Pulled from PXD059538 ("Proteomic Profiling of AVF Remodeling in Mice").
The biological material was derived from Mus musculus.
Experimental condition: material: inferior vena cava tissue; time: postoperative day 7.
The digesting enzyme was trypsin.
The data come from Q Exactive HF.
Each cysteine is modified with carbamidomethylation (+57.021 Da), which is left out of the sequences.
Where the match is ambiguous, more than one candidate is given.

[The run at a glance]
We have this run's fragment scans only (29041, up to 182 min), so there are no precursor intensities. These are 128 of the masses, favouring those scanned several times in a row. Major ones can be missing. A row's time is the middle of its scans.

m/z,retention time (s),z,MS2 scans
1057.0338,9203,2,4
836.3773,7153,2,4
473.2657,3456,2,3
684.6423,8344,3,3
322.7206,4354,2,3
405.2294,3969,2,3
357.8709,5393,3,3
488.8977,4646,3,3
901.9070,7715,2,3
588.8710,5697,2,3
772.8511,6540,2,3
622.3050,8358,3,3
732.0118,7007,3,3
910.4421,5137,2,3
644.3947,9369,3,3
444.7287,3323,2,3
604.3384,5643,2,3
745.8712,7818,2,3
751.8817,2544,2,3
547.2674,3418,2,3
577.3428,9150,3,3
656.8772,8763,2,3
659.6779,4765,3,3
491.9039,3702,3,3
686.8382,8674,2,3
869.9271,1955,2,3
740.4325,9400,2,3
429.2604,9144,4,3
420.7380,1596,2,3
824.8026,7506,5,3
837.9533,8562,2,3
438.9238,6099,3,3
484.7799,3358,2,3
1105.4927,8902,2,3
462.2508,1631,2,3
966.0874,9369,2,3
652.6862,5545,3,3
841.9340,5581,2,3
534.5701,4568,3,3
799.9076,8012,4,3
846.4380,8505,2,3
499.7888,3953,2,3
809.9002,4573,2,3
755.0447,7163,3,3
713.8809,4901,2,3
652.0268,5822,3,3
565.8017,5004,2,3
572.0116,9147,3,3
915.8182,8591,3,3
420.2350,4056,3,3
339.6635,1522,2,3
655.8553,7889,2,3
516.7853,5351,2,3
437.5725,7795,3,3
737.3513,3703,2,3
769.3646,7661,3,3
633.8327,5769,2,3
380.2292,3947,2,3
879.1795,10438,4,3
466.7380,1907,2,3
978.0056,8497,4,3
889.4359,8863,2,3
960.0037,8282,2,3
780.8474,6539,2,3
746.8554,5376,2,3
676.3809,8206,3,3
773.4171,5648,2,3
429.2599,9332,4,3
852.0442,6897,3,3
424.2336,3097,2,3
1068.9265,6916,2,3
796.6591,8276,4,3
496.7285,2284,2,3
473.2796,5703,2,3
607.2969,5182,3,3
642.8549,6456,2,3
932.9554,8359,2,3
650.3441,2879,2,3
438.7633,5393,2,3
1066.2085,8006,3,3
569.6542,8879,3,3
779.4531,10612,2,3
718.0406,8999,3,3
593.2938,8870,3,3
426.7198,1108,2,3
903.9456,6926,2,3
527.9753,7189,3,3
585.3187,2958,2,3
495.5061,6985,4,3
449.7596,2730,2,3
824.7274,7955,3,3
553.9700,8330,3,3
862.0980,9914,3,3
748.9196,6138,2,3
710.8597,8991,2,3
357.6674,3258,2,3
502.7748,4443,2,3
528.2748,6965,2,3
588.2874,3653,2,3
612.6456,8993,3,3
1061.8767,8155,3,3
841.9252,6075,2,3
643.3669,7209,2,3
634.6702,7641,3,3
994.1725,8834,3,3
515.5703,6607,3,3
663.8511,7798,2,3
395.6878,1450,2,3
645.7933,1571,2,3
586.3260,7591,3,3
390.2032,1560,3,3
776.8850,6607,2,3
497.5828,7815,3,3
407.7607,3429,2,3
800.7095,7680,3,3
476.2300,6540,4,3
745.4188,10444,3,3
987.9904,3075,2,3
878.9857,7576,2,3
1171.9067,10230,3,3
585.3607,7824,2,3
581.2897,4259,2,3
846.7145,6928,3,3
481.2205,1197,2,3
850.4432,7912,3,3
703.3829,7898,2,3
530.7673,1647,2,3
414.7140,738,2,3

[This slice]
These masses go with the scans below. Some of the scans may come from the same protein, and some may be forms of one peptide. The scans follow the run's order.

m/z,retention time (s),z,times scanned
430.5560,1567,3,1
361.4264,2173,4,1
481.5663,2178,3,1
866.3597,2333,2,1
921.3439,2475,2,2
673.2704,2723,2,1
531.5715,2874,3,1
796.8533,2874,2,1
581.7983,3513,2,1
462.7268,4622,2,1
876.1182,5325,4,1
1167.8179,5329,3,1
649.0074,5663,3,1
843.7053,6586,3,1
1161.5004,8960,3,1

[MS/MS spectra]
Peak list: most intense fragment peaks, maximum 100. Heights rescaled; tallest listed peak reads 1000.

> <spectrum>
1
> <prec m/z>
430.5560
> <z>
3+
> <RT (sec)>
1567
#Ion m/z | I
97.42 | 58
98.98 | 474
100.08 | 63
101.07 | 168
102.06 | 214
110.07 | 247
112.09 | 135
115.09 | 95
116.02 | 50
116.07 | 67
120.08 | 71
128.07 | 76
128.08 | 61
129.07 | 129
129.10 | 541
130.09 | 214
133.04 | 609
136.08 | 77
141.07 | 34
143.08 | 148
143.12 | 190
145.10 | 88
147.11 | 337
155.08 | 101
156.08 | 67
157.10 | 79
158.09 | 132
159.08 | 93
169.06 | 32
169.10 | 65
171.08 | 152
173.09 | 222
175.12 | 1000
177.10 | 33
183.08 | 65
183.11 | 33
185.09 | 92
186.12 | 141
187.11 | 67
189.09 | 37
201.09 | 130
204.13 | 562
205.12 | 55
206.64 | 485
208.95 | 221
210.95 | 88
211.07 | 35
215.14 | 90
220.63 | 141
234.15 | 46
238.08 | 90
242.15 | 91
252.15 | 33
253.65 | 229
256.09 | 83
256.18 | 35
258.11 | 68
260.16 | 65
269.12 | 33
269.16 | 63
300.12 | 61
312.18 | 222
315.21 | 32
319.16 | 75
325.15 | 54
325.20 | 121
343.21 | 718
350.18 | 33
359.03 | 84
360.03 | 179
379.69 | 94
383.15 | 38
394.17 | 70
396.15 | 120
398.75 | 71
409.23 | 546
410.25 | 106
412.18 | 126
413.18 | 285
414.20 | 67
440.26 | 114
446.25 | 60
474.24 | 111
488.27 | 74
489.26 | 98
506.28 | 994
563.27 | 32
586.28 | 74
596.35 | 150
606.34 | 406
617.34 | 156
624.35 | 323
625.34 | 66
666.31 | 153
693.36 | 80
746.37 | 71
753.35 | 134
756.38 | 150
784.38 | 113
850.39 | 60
Rank 1: RVSPPSCPPHR
How sure: secure, 99%
Protein: von Willebrand factor (Vwf, Q8CIZ8)
Fragment annotation: 175.12 [y1 +R], 312.18 [y2 +H], 409.23 [y3 +P], 205.12 [y3 2+], 506.28 [y4 +P], 253.65 [y4 2+], 666.31 [y5 +C], 753.35 [y6 +S], 850.39 [y7 +P], 474.24 [y8 2+ +P], 256.18 [b2 +RV], 343.21 [b3 +S], 440.26 [b4 +P], 220.63 [b4 2+], 269.16 [b5 2+ +P], 624.35 [b6 +S], 784.38 [b7 +C], 158.09 [y1-NH3], 489.26 [y4-NH3], 325.15 [y5-NH3 2+], 120.08 [b2-NH3 2+], 325.20 [b3-H2O], 260.16 [b5-H2O 2+], 606.34 [b6-H2O], 315.21 [a3], 596.35 [a6], 756.38 [a7], 110.07 [Imm-H], 112.09 [Imm-R-NH3], 133.04 [Imm-C(cam)]

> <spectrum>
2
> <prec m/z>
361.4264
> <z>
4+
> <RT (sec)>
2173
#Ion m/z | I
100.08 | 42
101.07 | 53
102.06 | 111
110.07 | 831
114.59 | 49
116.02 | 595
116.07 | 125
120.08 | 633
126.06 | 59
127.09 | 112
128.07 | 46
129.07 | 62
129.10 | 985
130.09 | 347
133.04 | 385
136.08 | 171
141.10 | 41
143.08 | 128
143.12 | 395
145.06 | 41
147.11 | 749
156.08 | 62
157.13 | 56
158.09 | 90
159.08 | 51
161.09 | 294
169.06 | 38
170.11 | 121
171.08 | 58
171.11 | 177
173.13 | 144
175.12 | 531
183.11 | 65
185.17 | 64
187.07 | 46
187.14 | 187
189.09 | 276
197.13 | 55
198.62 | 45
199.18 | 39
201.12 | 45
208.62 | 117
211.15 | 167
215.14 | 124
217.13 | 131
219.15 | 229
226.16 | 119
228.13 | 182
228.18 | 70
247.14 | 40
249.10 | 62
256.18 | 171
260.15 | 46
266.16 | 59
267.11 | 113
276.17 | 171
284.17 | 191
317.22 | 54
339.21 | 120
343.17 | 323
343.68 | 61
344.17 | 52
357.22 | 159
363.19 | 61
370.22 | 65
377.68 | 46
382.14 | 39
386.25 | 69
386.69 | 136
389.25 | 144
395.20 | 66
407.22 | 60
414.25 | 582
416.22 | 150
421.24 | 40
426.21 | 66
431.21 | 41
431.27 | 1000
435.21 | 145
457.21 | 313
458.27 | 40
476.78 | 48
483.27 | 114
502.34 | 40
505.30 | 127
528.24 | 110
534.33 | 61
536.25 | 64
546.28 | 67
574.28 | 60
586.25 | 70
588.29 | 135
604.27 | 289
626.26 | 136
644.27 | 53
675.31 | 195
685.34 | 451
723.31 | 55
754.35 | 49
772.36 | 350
Rank 1: RVTGCPPFDEHK
How sure: secure, 99%
Protein: von Willebrand factor (Vwf, Q8CIZ8)
Fragment annotation: 147.11 [y1 +K], 284.17 [y2 +H], 528.24 [y4 +DE], 675.31 [y5 +F], 772.36 [y6 +P], 386.69 [y6 2+], 435.21 [y7 2+ +P], 256.18 [b2 +RV], 357.22 [b3 +T], 414.25 [b4 +G], 574.28 [b5 +C], 129.10 [y1-H2O], 130.09 [y1-NH3], 266.16 [y2-H2O], 395.20 [y3-H2O], 754.35 [y6-H2O], 377.68 [y6-H2O 2+], 426.21 [y7-H2O 2+], 120.08 [b2-NH3 2+], 339.21 [b3-H2O], 170.11 [b3-H2O 2+], 198.62 [b4-H2O 2+], 228.18 [a2], 386.25 [a4], 546.28 [a5], 382.14 [internal DEH], 457.21 [internal PPFD], 586.25 [internal PPFDE], 626.26 [internal PFDEH], 723.31 [internal PPFDEH], 102.06 [Imm-E], 110.07 [Imm-H], 133.04 [Imm-C(cam)]

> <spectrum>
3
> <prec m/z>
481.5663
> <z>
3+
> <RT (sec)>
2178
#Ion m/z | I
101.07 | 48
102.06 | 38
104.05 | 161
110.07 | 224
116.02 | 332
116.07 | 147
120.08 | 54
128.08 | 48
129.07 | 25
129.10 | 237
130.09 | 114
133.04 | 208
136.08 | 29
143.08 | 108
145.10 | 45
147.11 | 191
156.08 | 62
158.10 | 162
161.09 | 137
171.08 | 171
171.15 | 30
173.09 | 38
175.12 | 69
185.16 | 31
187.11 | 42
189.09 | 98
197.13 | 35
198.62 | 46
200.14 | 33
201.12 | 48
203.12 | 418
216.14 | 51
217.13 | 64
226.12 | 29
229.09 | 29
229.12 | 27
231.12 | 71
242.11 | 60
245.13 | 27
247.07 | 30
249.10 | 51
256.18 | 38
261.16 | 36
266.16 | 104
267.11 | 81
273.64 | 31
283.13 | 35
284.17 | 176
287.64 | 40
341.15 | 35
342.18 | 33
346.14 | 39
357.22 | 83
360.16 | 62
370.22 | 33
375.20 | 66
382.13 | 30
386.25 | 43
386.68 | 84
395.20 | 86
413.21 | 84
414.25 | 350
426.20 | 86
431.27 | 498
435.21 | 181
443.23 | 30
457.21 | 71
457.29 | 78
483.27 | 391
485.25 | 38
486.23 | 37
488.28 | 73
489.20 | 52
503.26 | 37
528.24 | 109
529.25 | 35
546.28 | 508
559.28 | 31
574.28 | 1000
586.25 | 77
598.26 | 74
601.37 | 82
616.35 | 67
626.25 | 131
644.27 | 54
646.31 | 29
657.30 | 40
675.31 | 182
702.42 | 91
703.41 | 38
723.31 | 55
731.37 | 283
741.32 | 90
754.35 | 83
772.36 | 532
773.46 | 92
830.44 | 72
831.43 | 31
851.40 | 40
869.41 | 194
Same neutral mass as scan 2, in a different charge state and at about the same time. Shared peaks include that scan's b5, y1, y2, y4, y5, y6, y6 2+ and y7 2+.
Rank 1: RVTGCPPFDEHK
How sure: secure, 99%
Protein: von Willebrand factor (Vwf, Q8CIZ8)
Fragment annotation: 147.11 [y1 +K], 284.17 [y2 +H], 413.21 [y3 +E], 528.24 [y4 +D], 675.31 [y5 +F], 772.36 [y6 +P], 386.68 [y6 2+], 869.41 [y7 +P], 435.21 [y7 2+], 256.18 [b2 +RV], 357.22 [b3 +T], 414.25 [b4 +G], 574.28 [b5 +C], 287.64 [b5 2+], 129.10 [y1-H2O], 130.09 [y1-NH3], 266.16 [y2-H2O], 395.20 [y3-H2O], 657.30 [y5-H2O], 754.35 [y6-H2O], 851.40 [y7-H2O], 426.20 [y7-H2O 2+], 120.08 [b2-NH3 2+], 198.62 [b4-H2O 2+], 386.25 [a4], 546.28 [a5], 360.16 [internal PFD], 382.13 [internal DEH], 457.21 [internal PPFD], 489.20 [internal PFDE], 586.25 [internal PPFDE], 626.25 [internal PFDEH], 723.31 [internal PPFDEH], 102.06 [Imm-E], 110.07 [Imm-H], 133.04 [Imm-C(cam)]
Likely also present: MVDLQNNK (2+), giving 231.12 [b2], 261.16 [y2], 346.14 [b3], 375.20 [y3], 503.26 [y4], 731.37 [y6], 830.44 [y7]

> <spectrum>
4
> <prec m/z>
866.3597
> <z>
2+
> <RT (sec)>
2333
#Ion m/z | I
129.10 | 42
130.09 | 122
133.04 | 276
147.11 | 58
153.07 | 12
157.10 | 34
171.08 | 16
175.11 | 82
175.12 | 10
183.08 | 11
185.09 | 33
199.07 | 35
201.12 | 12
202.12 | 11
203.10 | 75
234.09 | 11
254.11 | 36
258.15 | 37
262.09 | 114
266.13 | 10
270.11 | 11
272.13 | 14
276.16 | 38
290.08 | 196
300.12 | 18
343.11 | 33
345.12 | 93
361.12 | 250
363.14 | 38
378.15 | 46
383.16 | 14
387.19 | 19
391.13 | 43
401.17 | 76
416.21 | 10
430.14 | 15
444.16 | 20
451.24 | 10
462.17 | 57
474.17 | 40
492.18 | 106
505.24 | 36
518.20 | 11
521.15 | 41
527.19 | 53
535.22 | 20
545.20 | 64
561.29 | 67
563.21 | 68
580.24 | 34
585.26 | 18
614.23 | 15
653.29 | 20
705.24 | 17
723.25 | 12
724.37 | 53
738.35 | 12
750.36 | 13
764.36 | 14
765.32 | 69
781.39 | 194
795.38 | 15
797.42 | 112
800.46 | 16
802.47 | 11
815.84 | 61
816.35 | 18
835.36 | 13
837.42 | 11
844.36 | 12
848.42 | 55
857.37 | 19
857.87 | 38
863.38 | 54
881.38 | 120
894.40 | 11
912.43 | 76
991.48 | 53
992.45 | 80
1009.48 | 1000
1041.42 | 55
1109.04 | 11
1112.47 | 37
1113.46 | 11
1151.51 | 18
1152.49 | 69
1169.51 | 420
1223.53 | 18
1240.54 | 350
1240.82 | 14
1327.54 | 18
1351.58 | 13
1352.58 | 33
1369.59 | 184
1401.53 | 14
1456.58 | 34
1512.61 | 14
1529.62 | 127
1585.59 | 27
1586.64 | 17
Rank 1: TTCEACPMGYREEK
How sure: secure, 99%
Protein: von Willebrand factor (Vwf, Q8CIZ8)
Fragment annotation: 147.11 [y1 +K], 276.16 [y2 +E], 561.29 [y4 +RE], 724.37 [y5 +Y], 781.39 [y6 +G], 912.43 [y7 +M], 1009.48 [y8 +P], 505.24 [y8 2+], 1169.51 [y9 +C], 585.26 [y9 2+], 1240.54 [y10 +A], 1369.59 [y11 +E], 1529.62 [y12 +C], 765.32 [y12 2+], 815.84 [y13 2+ +T], 203.10 [b2 +TT], 363.14 [b3 +C], 492.18 [b4 +E], 563.21 [b5 +A], 723.25 [b6 +C], 1327.54 [b11], 1456.58 [b12 +E], 1585.59 [b13 +E], 129.10 [y1-H2O], 130.09 [y1-NH3], 258.15 [y2-H2O], 387.19 [y3-H2O], 764.36 [y6-NH3], 991.48 [y8-H2O], 992.45 [y8-NH3], 1151.51 [y9-H2O], 1152.49 [y9-NH3], 1223.53 [y10-NH3], 1351.58 [y11-H2O], 1352.58 [y11-NH3], 1512.61 [y12-NH3], 185.09 [b2-H2O], 345.12 [b3-H2O], 474.17 [b4-H2O], 545.20 [b5-H2O], 705.24 [b6-H2O], 175.11 [a2], 535.22 [a5], 234.09 [internal TC-CO], 262.09 [internal TC], 290.08 [internal CE], 343.11 [internal CEA-H2O], 361.12 [internal CEA], 391.13 [internal TCE], 462.17 [internal TCEA], 521.15 [internal CEAC], 133.04 [Imm-C(cam)]

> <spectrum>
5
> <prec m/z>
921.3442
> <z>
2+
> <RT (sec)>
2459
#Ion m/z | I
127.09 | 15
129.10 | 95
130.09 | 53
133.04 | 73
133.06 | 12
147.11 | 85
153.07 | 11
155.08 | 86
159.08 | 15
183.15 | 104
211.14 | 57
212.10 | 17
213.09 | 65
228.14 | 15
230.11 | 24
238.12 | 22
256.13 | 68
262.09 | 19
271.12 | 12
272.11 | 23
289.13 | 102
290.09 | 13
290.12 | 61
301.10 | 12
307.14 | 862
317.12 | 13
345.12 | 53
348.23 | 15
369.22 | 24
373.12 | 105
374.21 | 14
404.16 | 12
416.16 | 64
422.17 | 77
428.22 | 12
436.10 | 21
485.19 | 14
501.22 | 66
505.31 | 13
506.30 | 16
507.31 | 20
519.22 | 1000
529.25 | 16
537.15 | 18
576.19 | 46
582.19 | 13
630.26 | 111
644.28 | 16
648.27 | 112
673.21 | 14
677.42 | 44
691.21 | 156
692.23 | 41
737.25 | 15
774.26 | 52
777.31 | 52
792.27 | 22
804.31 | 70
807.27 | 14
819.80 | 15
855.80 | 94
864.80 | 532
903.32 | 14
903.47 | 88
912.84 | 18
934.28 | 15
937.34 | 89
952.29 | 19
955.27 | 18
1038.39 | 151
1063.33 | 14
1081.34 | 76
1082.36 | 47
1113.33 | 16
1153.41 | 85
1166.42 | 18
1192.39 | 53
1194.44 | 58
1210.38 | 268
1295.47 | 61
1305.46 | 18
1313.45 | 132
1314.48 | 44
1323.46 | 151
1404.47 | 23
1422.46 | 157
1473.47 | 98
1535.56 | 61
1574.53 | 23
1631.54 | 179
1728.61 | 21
Rank 1: IPGTCCDTCEEPDCK
How sure: secure, 99%
Protein: von Willebrand factor (Vwf, Q8CIZ8)
Fragment annotation: 147.11 [y1 +K], 307.14 [y2 +C], 422.17 [y3 +D], 519.22 [y4 +P], 648.27 [y5 +E], 777.31 [y6 +E], 937.34 [y7 +C], 1038.39 [y8 +T], 1153.41 [y9 +D], 1313.45 [y10 +C], 1473.47 [y11 +C], 737.25 [y11 2+], 1574.53 [y12 +T], 1631.54 [y13 +G], 1728.61 [y14 +P], 864.80 [y14 2+], 211.14 [b2 +IP], 369.22 [b4 +GT], 529.25 [b5 +C], 804.31 [b7 +CD], 1194.44 [b10 +TCE], 1323.46 [b11 +E], 1535.56 [b13 +PD], 129.10 [y1-H2O], 130.09 [y1-NH3], 289.13 [y2-H2O], 290.12 [y2-NH3], 404.16 [y3-H2O], 501.22 [y4-H2O], 630.26 [y5-H2O], 807.27 [y13-H2O 2+], 855.80 [y14-H2O 2+], 1305.46 [b11-H2O], 183.15 [a2], 1295.47 [a11], 912.84 [prec-NH3 2+], 127.09 [internal PG-CO], 155.08 [internal PG], 159.08 [internal GT], 213.09 [internal PD], 238.12 [internal PGT-H2O], 256.13 [internal PGT], 262.09 [internal TC], 373.12 [internal PDC], 416.16 [internal PGTC], 436.10 [internal CCD], 537.15 [internal TCCD], 576.19 [internal PGTCC], 691.21 [internal PGTCCD], 133.04 [Imm-C(cam)]

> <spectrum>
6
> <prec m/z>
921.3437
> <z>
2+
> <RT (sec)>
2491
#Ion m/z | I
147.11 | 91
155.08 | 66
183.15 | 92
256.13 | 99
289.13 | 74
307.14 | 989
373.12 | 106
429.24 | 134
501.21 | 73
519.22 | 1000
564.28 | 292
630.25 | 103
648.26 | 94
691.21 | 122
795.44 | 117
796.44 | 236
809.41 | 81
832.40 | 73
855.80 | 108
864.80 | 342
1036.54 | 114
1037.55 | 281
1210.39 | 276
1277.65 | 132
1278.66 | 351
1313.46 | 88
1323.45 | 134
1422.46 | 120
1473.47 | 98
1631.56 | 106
Same precursor as scan 5. Recurring here: scan 5's y1, y2, y4, y5, y10, y11, y13 and y14 2+.
Rank 1: IPGTCCDTCEEPDCK
How sure: secure, 99%
Protein: von Willebrand factor (Vwf, Q8CIZ8)
Fragment annotation: 147.11 [y1 +K], 307.14 [y2 +C], 519.22 [y4 +PD], 648.26 [y5 +E], 1313.46 [y10], 1473.47 [y11 +C], 1631.56 [y13 +GT], 864.80 [y14 2+ +P], 1323.45 [b11], 289.13 [y2-H2O], 501.21 [y4-H2O], 630.25 [y5-H2O], 855.80 [y14-H2O 2+], 183.15 [a2], 155.08 [internal PG], 256.13 [internal PGT], 373.12 [internal PDC]

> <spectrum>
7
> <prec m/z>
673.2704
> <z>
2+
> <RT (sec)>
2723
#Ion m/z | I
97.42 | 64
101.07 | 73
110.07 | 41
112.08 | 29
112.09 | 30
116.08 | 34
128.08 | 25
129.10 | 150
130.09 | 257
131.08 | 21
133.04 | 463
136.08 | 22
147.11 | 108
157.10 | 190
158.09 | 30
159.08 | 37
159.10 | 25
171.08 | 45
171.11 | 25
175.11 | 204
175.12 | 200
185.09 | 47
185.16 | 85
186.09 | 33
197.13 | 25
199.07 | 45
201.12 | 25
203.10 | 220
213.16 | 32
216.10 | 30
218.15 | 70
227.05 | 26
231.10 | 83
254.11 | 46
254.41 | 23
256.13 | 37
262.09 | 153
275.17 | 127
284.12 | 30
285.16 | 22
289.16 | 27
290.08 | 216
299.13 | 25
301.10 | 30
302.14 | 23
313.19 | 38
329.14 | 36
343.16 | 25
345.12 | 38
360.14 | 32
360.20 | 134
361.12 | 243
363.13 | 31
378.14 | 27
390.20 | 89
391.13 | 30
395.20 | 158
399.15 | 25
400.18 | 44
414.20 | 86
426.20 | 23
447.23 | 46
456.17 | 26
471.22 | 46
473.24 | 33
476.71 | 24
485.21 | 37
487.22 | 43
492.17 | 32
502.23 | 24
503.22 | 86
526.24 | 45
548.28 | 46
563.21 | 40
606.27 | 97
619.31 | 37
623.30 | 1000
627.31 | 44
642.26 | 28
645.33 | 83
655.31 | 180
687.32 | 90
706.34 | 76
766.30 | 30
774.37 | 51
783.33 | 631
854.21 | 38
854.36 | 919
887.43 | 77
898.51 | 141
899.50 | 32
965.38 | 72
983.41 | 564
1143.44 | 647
Relative to scan 4, the neutral mass is about 386.18 Da lighter. Shared peaks include that scan's b2, b3 and b5. Shifted by that mass: that scan's y4 to 175.12 (y1 here), y6 to 395.20 (y3 here), y7 to 526.24 (y4 here), y8 to 623.30 (y5 here), y9 to 783.33 (y6 here).
Rank 1: TTCEACPMGYR
How sure: secure, 99%
Protein: von Willebrand factor (Vwf, Q8CIZ8)
Fragment annotation: 175.12 [y1 +R], 395.20 [y3 +GY], 526.24 [y4 +M], 623.30 [y5 +P], 783.33 [y6 +C], 854.36 [y7 +A], 983.41 [y8 +E], 1143.44 [y9 +C], 203.10 [b2 +TT], 363.13 [b3 +C], 563.21 [b5 +EA], 158.09 [y1-NH3], 606.27 [y5-NH3], 766.30 [y6-NH3], 185.09 [b2-H2O], 345.12 [b3-H2O], 175.11 [a2], 262.09 [internal TC], 290.08 [internal CE], 361.12 [internal CEA], 391.13 [internal TCE], 112.09 [Imm-R-NH3], 133.04 [Imm-C(cam)], 136.08 [Imm-Y]

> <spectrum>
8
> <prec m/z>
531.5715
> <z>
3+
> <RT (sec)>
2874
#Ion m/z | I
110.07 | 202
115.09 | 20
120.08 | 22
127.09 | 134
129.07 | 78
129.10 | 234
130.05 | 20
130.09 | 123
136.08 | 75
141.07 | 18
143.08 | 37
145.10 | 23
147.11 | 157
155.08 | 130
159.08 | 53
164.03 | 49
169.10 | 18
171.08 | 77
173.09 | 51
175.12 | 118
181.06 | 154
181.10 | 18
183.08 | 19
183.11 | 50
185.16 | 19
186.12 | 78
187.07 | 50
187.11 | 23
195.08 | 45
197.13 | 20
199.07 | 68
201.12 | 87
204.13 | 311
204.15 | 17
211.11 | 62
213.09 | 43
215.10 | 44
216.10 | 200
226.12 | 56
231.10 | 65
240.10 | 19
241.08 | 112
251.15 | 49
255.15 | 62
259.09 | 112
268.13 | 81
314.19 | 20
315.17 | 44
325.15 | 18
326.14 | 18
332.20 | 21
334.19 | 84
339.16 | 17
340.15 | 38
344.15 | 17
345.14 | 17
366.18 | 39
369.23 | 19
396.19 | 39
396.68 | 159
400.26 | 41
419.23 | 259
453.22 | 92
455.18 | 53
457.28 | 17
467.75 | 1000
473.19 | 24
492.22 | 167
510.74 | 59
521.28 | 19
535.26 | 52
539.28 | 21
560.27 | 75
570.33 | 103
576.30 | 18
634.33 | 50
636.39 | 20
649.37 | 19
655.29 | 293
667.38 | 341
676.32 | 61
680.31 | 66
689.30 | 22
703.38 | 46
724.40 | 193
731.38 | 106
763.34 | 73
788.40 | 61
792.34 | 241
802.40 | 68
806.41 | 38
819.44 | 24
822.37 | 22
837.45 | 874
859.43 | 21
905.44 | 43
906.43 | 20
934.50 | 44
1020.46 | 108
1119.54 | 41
Rank 1: SQEEVDIHYCQGK
How sure: secure, 99%
Protein: von Willebrand factor (Vwf, Q8CIZ8)
Fragment annotation: 147.11 [y1 +K], 204.13 [y2 +G], 332.20 [y3 +Q], 492.22 [y4 +C], 655.29 [y5 +Y], 792.34 [y6 +H], 396.68 [y6 2+], 905.44 [y7 +I], 453.22 [y7 2+], 1020.46 [y8 +D], 510.74 [y8 2+], 560.27 [y9 2+ +V], 689.30 [y11 2+ +EE], 216.10 [b2 +SQ], 345.14 [b3 +E], 129.10 [y1-H2O], 130.09 [y1-NH3], 186.12 [y2-H2O], 187.11 [y2-NH3], 314.19 [y3-H2O], 315.17 [y3-NH3], 680.31 [y11-H2O 2+], 199.07 [b2-NH3], 326.14 [internal EVD-H2O], 344.15 [internal EVD], 366.18 [internal DIH], 473.19 [internal EEVD], 110.07 [Imm-H], 136.08 [Imm-Y]

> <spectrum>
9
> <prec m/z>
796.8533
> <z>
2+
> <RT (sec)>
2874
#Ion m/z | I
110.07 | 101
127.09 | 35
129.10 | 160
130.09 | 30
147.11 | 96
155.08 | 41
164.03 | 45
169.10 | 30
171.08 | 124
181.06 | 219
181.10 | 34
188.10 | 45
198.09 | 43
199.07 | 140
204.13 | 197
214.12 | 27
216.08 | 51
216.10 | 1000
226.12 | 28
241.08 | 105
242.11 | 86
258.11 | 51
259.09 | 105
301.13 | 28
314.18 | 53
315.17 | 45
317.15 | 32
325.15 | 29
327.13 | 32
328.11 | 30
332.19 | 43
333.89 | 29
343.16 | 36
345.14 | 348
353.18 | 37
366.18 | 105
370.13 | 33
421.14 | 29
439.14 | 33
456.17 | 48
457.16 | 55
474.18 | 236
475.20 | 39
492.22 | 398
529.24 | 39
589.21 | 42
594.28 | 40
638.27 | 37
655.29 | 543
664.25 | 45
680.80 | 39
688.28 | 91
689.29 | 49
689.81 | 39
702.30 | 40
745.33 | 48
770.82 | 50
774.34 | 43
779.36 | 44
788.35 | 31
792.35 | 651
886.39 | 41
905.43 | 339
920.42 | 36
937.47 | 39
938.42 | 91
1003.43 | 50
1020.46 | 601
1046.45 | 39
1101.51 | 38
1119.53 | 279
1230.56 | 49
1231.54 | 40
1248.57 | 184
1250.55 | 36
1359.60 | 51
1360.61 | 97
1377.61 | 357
The same neutral mass as scan 8, at another charge and at about the same time. The peaks in common include scan 8's y1, y2, y3, y4, y5, y6, y7 and y8.
Rank 1: SQEEVDIHYCQGK
How sure: secure, 99%
Protein: von Willebrand factor (Vwf, Q8CIZ8)
Fragment annotation: 147.11 [y1 +K], 204.13 [y2 +G], 332.19 [y3 +Q], 492.22 [y4 +C], 655.29 [y5 +Y], 792.35 [y6 +H], 905.43 [y7 +I], 1020.46 [y8 +D], 1119.53 [y9 +V], 1248.57 [y10 +E], 1377.61 [y11 +E], 216.10 [b2 +SQ], 345.14 [b3 +E], 474.18 [b4 +E], 688.28 [b6 +VD], 938.42 [b8 +IH], 129.10 [y1-H2O], 130.09 [y1-NH3], 314.18 [y3-H2O], 315.17 [y3-NH3], 475.20 [y4-NH3], 638.27 [y5-NH3], 1003.43 [y8-NH3], 1101.51 [y9-H2O], 1230.56 [y10-H2O], 1231.54 [y10-NH3], 1359.60 [y11-H2O], 680.80 [y11-NH3 2+], 198.09 [b2-H2O], 199.07 [b2-NH3], 327.13 [b3-H2O], 328.11 [b3-NH3], 456.17 [b4-H2O], 457.16 [b4-NH3], 188.10 [a2], 317.15 [a3], 788.35 [prec-NH3 2+], 241.08 [internal EE-H2O], 258.11 [internal QE], 259.09 [internal EE], 366.18 [internal DIH], 110.07 [Imm-H]

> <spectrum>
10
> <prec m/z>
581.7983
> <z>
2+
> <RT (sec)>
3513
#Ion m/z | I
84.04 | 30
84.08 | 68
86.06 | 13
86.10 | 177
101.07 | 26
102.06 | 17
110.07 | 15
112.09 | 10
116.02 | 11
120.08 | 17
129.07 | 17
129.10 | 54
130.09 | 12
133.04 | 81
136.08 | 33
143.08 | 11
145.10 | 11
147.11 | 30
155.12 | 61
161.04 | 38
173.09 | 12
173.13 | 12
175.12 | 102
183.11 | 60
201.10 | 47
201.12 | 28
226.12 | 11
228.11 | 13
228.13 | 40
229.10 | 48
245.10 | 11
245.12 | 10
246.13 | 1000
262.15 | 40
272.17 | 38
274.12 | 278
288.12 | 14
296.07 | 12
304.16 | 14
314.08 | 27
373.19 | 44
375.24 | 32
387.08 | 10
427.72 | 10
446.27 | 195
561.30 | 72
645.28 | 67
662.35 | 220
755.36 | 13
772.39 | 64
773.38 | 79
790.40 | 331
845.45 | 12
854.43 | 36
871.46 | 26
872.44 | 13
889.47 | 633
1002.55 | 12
Rank 1: CIVQTDAISR
How sure: secure, 99%
Protein: von Willebrand factor (Vwf, Q8CIZ8)
Fragment annotation: 175.12 [y1 +R], 262.15 [y2 +S], 375.24 [y3 +I], 446.27 [y4 +A], 561.30 [y5 +D], 662.35 [y6 +T], 790.40 [y7 +Q], 889.47 [y8 +V], 1002.55 [y9 +I], 274.12 [b2 +CI], 373.19 [b3 +V], 245.12 [y2-NH3], 772.39 [y7-H2O], 773.38 [y7-NH3], 871.46 [y8-H2O], 872.44 [y8-NH3], 133.04 [a1], 246.13 [a2], 173.13 [internal IS-CO], 183.11 [internal IS-H2O], 201.12 [internal IS], 228.13 [internal VQ], 288.12 [internal TDA], 84.04 [Imm-Q-NH3], 86.10 [Imm-L/I], 101.07 [Imm-Q], 112.09 [Imm-R-NH3]

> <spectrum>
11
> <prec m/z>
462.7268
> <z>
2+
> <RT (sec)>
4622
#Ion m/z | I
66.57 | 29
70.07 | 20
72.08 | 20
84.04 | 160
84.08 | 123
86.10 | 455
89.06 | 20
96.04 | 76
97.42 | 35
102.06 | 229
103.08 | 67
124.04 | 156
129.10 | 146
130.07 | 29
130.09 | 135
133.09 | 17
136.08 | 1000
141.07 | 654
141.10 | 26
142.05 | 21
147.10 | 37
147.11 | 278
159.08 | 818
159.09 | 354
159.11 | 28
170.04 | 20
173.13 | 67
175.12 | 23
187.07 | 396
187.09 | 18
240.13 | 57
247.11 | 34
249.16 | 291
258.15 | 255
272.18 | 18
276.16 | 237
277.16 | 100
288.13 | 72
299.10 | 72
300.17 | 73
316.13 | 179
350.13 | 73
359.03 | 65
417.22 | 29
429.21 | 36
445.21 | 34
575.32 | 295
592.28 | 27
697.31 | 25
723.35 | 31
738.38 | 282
Rank 1: GEYIWEK
How sure: favoured, 80%
Protein: von Willebrand factor (Vwf, Q8CIZ8), if the peptide is right
Fragment annotation: 147.11 [y1 +K], 276.16 [y2 +E], 575.32 [y4 +IW], 738.38 [y5 +Y], 187.07 [b2 +GE], 350.13 [b3 +Y], 129.10 [y1-H2O], 130.09 [y1-NH3], 258.15 [y2-H2O], 445.21 [b4-H2O], 159.08 [a2], 249.16 [internal YI-CO], 272.18 [internal IW-CO], 277.16 [internal YI], 288.13 [internal WE-CO], 300.17 [internal IW], 316.13 [internal WE], 429.21 [internal IWE], 592.28 [internal EYIW], 84.04 [Imm-E-H2O], 84.08 [Imm-K-NH3], 86.10 [Imm-L/I], 102.06 [Imm-E], 136.08 [Imm-Y], 159.09 [Imm-W]

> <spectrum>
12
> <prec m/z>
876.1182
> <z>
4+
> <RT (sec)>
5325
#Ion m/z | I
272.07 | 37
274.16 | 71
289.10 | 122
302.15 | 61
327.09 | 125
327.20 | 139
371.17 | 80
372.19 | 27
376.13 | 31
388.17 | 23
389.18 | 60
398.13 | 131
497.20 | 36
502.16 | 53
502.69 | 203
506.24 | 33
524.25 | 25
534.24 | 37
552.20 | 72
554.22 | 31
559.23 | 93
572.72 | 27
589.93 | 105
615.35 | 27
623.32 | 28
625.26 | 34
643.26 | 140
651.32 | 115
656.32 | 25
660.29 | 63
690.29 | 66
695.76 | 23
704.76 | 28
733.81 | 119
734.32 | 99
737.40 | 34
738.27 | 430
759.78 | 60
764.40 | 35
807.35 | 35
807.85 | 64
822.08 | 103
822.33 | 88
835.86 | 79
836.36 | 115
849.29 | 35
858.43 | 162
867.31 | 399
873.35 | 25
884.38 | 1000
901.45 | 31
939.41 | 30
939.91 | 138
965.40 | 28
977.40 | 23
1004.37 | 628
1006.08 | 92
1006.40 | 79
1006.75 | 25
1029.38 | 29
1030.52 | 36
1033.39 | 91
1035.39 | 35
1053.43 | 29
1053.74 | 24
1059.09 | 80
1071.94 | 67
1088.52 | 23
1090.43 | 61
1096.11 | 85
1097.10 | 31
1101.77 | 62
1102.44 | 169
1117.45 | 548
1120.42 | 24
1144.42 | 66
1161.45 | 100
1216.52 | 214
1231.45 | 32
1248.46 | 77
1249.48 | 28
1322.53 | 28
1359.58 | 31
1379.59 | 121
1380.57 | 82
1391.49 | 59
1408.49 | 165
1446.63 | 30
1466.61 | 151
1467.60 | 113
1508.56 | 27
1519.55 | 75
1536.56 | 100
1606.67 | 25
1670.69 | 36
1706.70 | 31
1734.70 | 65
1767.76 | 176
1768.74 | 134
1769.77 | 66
Rank 1: VVQCSQRPCEDSCQPGFSYVLHEGECCGR
How sure: secure, 99%
Protein: von Willebrand factor (Vwf, Q8CIZ8)
Fragment annotation: 552.20 [y4], 738.27 [y6 +GE], 867.31 [y7 +E], 1004.37 [y8 +H], 502.69 [y8 2+], 1117.45 [y9 +L], 559.23 [y9 2+], 1216.52 [y10 +V], 1379.59 [y11 +Y], 690.29 [y11 2+], 1466.61 [y12 +S], 733.81 [y12 2+], 807.35 [y13 2+ +F], 1670.69 [y14 +G], 835.86 [y14 2+], 1767.76 [y15 +P], 884.38 [y15 2+], 589.93 [y15 3+], 1071.94 [y18 2+ +SCQ], 1322.53 [y22 2+], 1059.09 [y26 3+], 1101.77 [y27 3+ +Q], 327.20 [b3 +VVQ], 858.43 [b7], 1359.58 [b11], 1446.63 [b12 +S], 1734.70 [b14 +CQ], 849.29 [y7-H2O], 939.41 [y16-H2O 2+], 939.91 [y16-NH3 2+], 1053.43 [b18-NH3 2+], 1706.70 [a14], 289.10 [internal QC], 302.15 [internal PGF], 376.13 [internal QCS], 388.17 [internal VQC], 389.18 [internal PGFS], 502.16 [internal PCED], 651.32 [internal PGFSYV], 807.85 [y13 2+ isotope], 836.36 [y14 2+ isotope]

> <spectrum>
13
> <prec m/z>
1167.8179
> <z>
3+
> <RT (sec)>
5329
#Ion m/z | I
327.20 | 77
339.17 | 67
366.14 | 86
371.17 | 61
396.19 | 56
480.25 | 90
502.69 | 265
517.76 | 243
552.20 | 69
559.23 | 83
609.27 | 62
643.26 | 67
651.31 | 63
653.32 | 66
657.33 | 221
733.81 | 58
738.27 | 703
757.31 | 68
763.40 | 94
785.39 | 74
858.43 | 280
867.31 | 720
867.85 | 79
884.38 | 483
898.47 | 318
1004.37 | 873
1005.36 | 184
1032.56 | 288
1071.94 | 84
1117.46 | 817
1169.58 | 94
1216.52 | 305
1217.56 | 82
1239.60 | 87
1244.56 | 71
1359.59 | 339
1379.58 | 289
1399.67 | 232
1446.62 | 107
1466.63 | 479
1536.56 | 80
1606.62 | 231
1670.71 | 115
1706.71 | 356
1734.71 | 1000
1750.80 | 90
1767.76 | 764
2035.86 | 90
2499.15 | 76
The same neutral mass as scan 12, in a different charge state and at about the same time. The peaks in common include that scan's y10, y11, y12, y12 2+, y14, y15, y15 2+ and y18 2+.
Rank 1: VVQCSQRPCEDSCQPGFSYVLHEGECCGR
How sure: secure, 99%
Protein: von Willebrand factor (Vwf, Q8CIZ8)
Fragment annotation: 552.20 [y4], 738.27 [y6 +GE], 867.31 [y7 +E], 1004.37 [y8 +H], 502.69 [y8 2+], 1117.46 [y9 +L], 559.23 [y9 2+], 1216.52 [y10 +V], 1379.58 [y11 +Y], 1466.63 [y12 +S], 733.81 [y12 2+], 1670.71 [y14 +GF], 1767.76 [y15 +P], 884.38 [y15 2+], 1071.94 [y18 2+ +SCQ], 327.20 [b3 +VVQ], 858.43 [b7], 1244.56 [b10 +PCE], 1359.59 [b11 +D], 1446.62 [b12 +S], 1606.62 [b13 +C], 1734.71 [b14 +Q], 867.85 [b14 2+], 2035.86 [b17 +PGF], 1706.71 [a14], 651.31 [internal PGFSYV]

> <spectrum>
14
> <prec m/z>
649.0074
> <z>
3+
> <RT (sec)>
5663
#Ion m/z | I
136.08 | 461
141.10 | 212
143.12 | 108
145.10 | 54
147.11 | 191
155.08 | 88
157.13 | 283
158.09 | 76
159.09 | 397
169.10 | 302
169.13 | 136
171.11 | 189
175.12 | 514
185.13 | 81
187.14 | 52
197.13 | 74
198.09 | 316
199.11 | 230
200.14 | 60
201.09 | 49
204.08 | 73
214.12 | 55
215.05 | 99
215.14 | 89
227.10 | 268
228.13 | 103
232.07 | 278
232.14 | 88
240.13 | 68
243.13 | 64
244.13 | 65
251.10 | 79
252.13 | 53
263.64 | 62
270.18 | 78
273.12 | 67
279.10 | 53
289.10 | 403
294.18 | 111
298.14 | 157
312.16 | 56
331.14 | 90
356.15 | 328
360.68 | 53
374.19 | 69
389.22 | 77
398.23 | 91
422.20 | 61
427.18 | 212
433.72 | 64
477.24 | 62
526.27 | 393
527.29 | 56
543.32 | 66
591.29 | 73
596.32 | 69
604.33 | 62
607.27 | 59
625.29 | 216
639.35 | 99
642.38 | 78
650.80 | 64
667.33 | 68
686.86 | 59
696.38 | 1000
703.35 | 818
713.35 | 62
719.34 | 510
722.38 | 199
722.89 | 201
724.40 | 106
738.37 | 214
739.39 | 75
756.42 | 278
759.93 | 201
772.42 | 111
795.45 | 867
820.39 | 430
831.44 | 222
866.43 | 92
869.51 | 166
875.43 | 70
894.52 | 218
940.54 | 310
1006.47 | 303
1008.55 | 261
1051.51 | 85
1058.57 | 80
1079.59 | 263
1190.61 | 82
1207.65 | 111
Rank 1: APEEPTIQANVVGIHVDR
How sure: secure, 98%
Protein: Cell surface glycoprotein MUC18 (Mcam, Q8R2Y2)
Fragment annotation: 175.12 [y1 +R], 389.22 [y3 +VD], 526.27 [y4 +H], 263.64 [y4 2+], 639.35 [y5 +I], 696.38 [y6 +G], 795.45 [y7 +V], 398.23 [y7 2+], 894.52 [y8 +V], 1008.55 [y9 +N], 1079.59 [y10 +A], 1207.65 [y11 +Q], 604.33 [y11 2+], 759.93 [y14 2+ +PTI], 169.10 [b2 +AP], 298.14 [b3 +E], 427.18 [b4 +E], 625.29 [b6 +PT], 738.37 [b7 +I], 866.43 [b8 +Q], 1051.51 [b10 +AN], 158.09 [y1-NH3], 273.12 [y2-NH3], 607.27 [b6-H2O], 141.10 [a2], 270.18 [internal VGI], 356.15 [internal PEE], 667.33 [internal PEEPTI]

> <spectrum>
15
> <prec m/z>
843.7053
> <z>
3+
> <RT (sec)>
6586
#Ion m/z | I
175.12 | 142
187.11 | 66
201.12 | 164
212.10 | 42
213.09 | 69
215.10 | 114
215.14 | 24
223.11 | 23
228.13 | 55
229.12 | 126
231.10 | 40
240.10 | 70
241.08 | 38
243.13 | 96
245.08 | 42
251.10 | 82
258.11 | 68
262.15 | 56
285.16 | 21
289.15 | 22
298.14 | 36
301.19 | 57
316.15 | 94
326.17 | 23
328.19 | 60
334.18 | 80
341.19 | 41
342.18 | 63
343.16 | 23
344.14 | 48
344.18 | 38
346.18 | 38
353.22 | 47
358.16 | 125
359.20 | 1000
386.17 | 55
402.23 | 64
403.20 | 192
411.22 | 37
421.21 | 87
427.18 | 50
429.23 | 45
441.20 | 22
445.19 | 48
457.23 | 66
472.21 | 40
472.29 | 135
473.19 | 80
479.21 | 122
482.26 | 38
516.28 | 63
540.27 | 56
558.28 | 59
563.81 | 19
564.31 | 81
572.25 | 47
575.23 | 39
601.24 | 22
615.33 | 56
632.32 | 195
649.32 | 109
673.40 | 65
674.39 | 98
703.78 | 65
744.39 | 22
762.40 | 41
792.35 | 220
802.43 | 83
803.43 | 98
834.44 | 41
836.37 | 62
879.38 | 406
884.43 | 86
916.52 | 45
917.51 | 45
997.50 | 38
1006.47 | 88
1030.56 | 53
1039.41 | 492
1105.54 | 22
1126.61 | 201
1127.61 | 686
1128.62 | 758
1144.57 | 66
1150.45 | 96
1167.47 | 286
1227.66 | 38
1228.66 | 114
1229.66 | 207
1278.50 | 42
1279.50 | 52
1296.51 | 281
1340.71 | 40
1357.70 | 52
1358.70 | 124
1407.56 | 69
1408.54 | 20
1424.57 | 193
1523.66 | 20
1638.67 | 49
Rank 1: AVYSIDIEDVQEQCSCCLPSR
How sure: secure, 99%
Protein: von Willebrand factor (Vwf, Q8CIZ8)
Fragment annotation: 175.12 [y1 +R], 262.15 [y2 +S], 359.20 [y3 +P], 472.29 [y4 +L], 632.32 [y5 +C], 792.35 [y6 +C], 879.38 [y7 +S], 1039.41 [y8 +C], 1167.47 [y9 +Q], 1296.51 [y10 +E], 1424.57 [y11 +Q], 1638.67 [y13 +DV], 334.18 [b3 +AVY], 421.21 [b4 +S], 649.32 [b6 +ID], 762.40 [b7 +I], 1006.47 [b9 +ED], 1105.54 [b10 +V], 341.19 [y3-H2O], 342.18 [y3-NH3], 228.13 [y4-NH3 2+], 1150.45 [y9-NH3], 575.23 [y9-H2O 2+], 1278.50 [y10-H2O], 703.78 [y11-H2O 2+], 403.20 [b4-H2O], 516.28 [b5-H2O], 744.39 [b7-H2O], 187.11 [internal DV-CO], 201.12 [internal SI], 215.10 [internal DV], 215.14 [internal IE-CO], 223.11 [internal YS-CO], 229.12 [internal ID], 240.10 [internal QE-H2O], 243.13 [internal IE], 245.08 [internal ED], 251.10 [internal YS], 258.11 [internal QE], 298.14 [internal SID-H2O], 316.15 [internal SID], 343.16 [internal DVQ], 344.14 [internal EDV], 358.16 [internal DIE], 386.17 [internal QEQ], 429.23 [internal SIDI], 457.23 [internal IEDV], 473.19 [internal DIED], 479.21 [internal YSID], 1279.50 [y10-H2O isotope]

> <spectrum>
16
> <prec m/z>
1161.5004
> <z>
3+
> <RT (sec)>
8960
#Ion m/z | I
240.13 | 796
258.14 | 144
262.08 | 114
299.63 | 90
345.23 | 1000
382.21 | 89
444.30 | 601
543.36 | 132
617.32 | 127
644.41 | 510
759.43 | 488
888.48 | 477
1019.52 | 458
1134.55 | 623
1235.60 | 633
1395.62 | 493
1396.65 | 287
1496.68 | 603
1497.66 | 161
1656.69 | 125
Rank 1: GTVYPVGQFWEEGCDTCTCTDMEDTVVGLR
How sure: probable, 90%
Protein: von Willebrand factor (Vwf, Q8CIZ8)
Fragment annotation: 345.23 [y3 +GLR], 444.30 [y4 +V], 543.36 [y5 +V], 644.41 [y6 +T], 759.43 [y7 +D], 888.48 [y8 +E], 1019.52 [y9 +M], 1134.55 [y10 +D], 1235.60 [y11 +T], 1395.62 [y12 +C], 1496.68 [y13 +T], 1656.69 [y14 +C], 258.14 [b3 +GTV], 617.32 [b6 +YPV], 240.13 [b3-H2O], 262.08 [internal TC], 382.21 [internal PVGQ]

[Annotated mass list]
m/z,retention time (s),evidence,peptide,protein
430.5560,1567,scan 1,RVSPPSCPPHR,Vwf
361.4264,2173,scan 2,RVTGCPPFDEHK,Vwf
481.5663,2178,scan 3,RVTGCPPFDEHK,Vwf
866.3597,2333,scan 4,TTCEACPMGYREEK,Vwf
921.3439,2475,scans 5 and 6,IPGTCCDTCEEPDCK,Vwf
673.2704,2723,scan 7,TTCEACPMGYR,Vwf
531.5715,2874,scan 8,SQEEVDIHYCQGK,Vwf
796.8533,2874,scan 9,SQEEVDIHYCQGK,Vwf
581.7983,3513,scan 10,CIVQTDAISR,Vwf
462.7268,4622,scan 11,GEYIWEK (uncertain),"Vwf, if the peptide is right"
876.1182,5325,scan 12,VVQCSQRPCEDSCQPGFSYVLHEGECCGR,Vwf
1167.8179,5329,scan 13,VVQCSQRPCEDSCQPGFSYVLHEGECCGR,Vwf
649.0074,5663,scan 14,APEEPTIQANVVGIHVDR,Mcam
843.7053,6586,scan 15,AVYSIDIEDVQEQCSCCLPSR,Vwf
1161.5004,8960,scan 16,GTVYPVGQFWEEGCDTCTCTDMEDTVVGLR,Vwf

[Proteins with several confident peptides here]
- Scans 1, 2, 3, 4, 5, 6, 7, 8, 9, 10, 12, 13, 15 and 16: 10 peptides of von Willebrand factor (Vwf, Q8CIZ8). These scans cover residues 2369-2379, 2435-2493, 2605-2614, 2622-2635, 2689-2700, 2711-2725, 2741-2753 and 2758-2778 of its 2813 residues. Scan 11 may belong here too.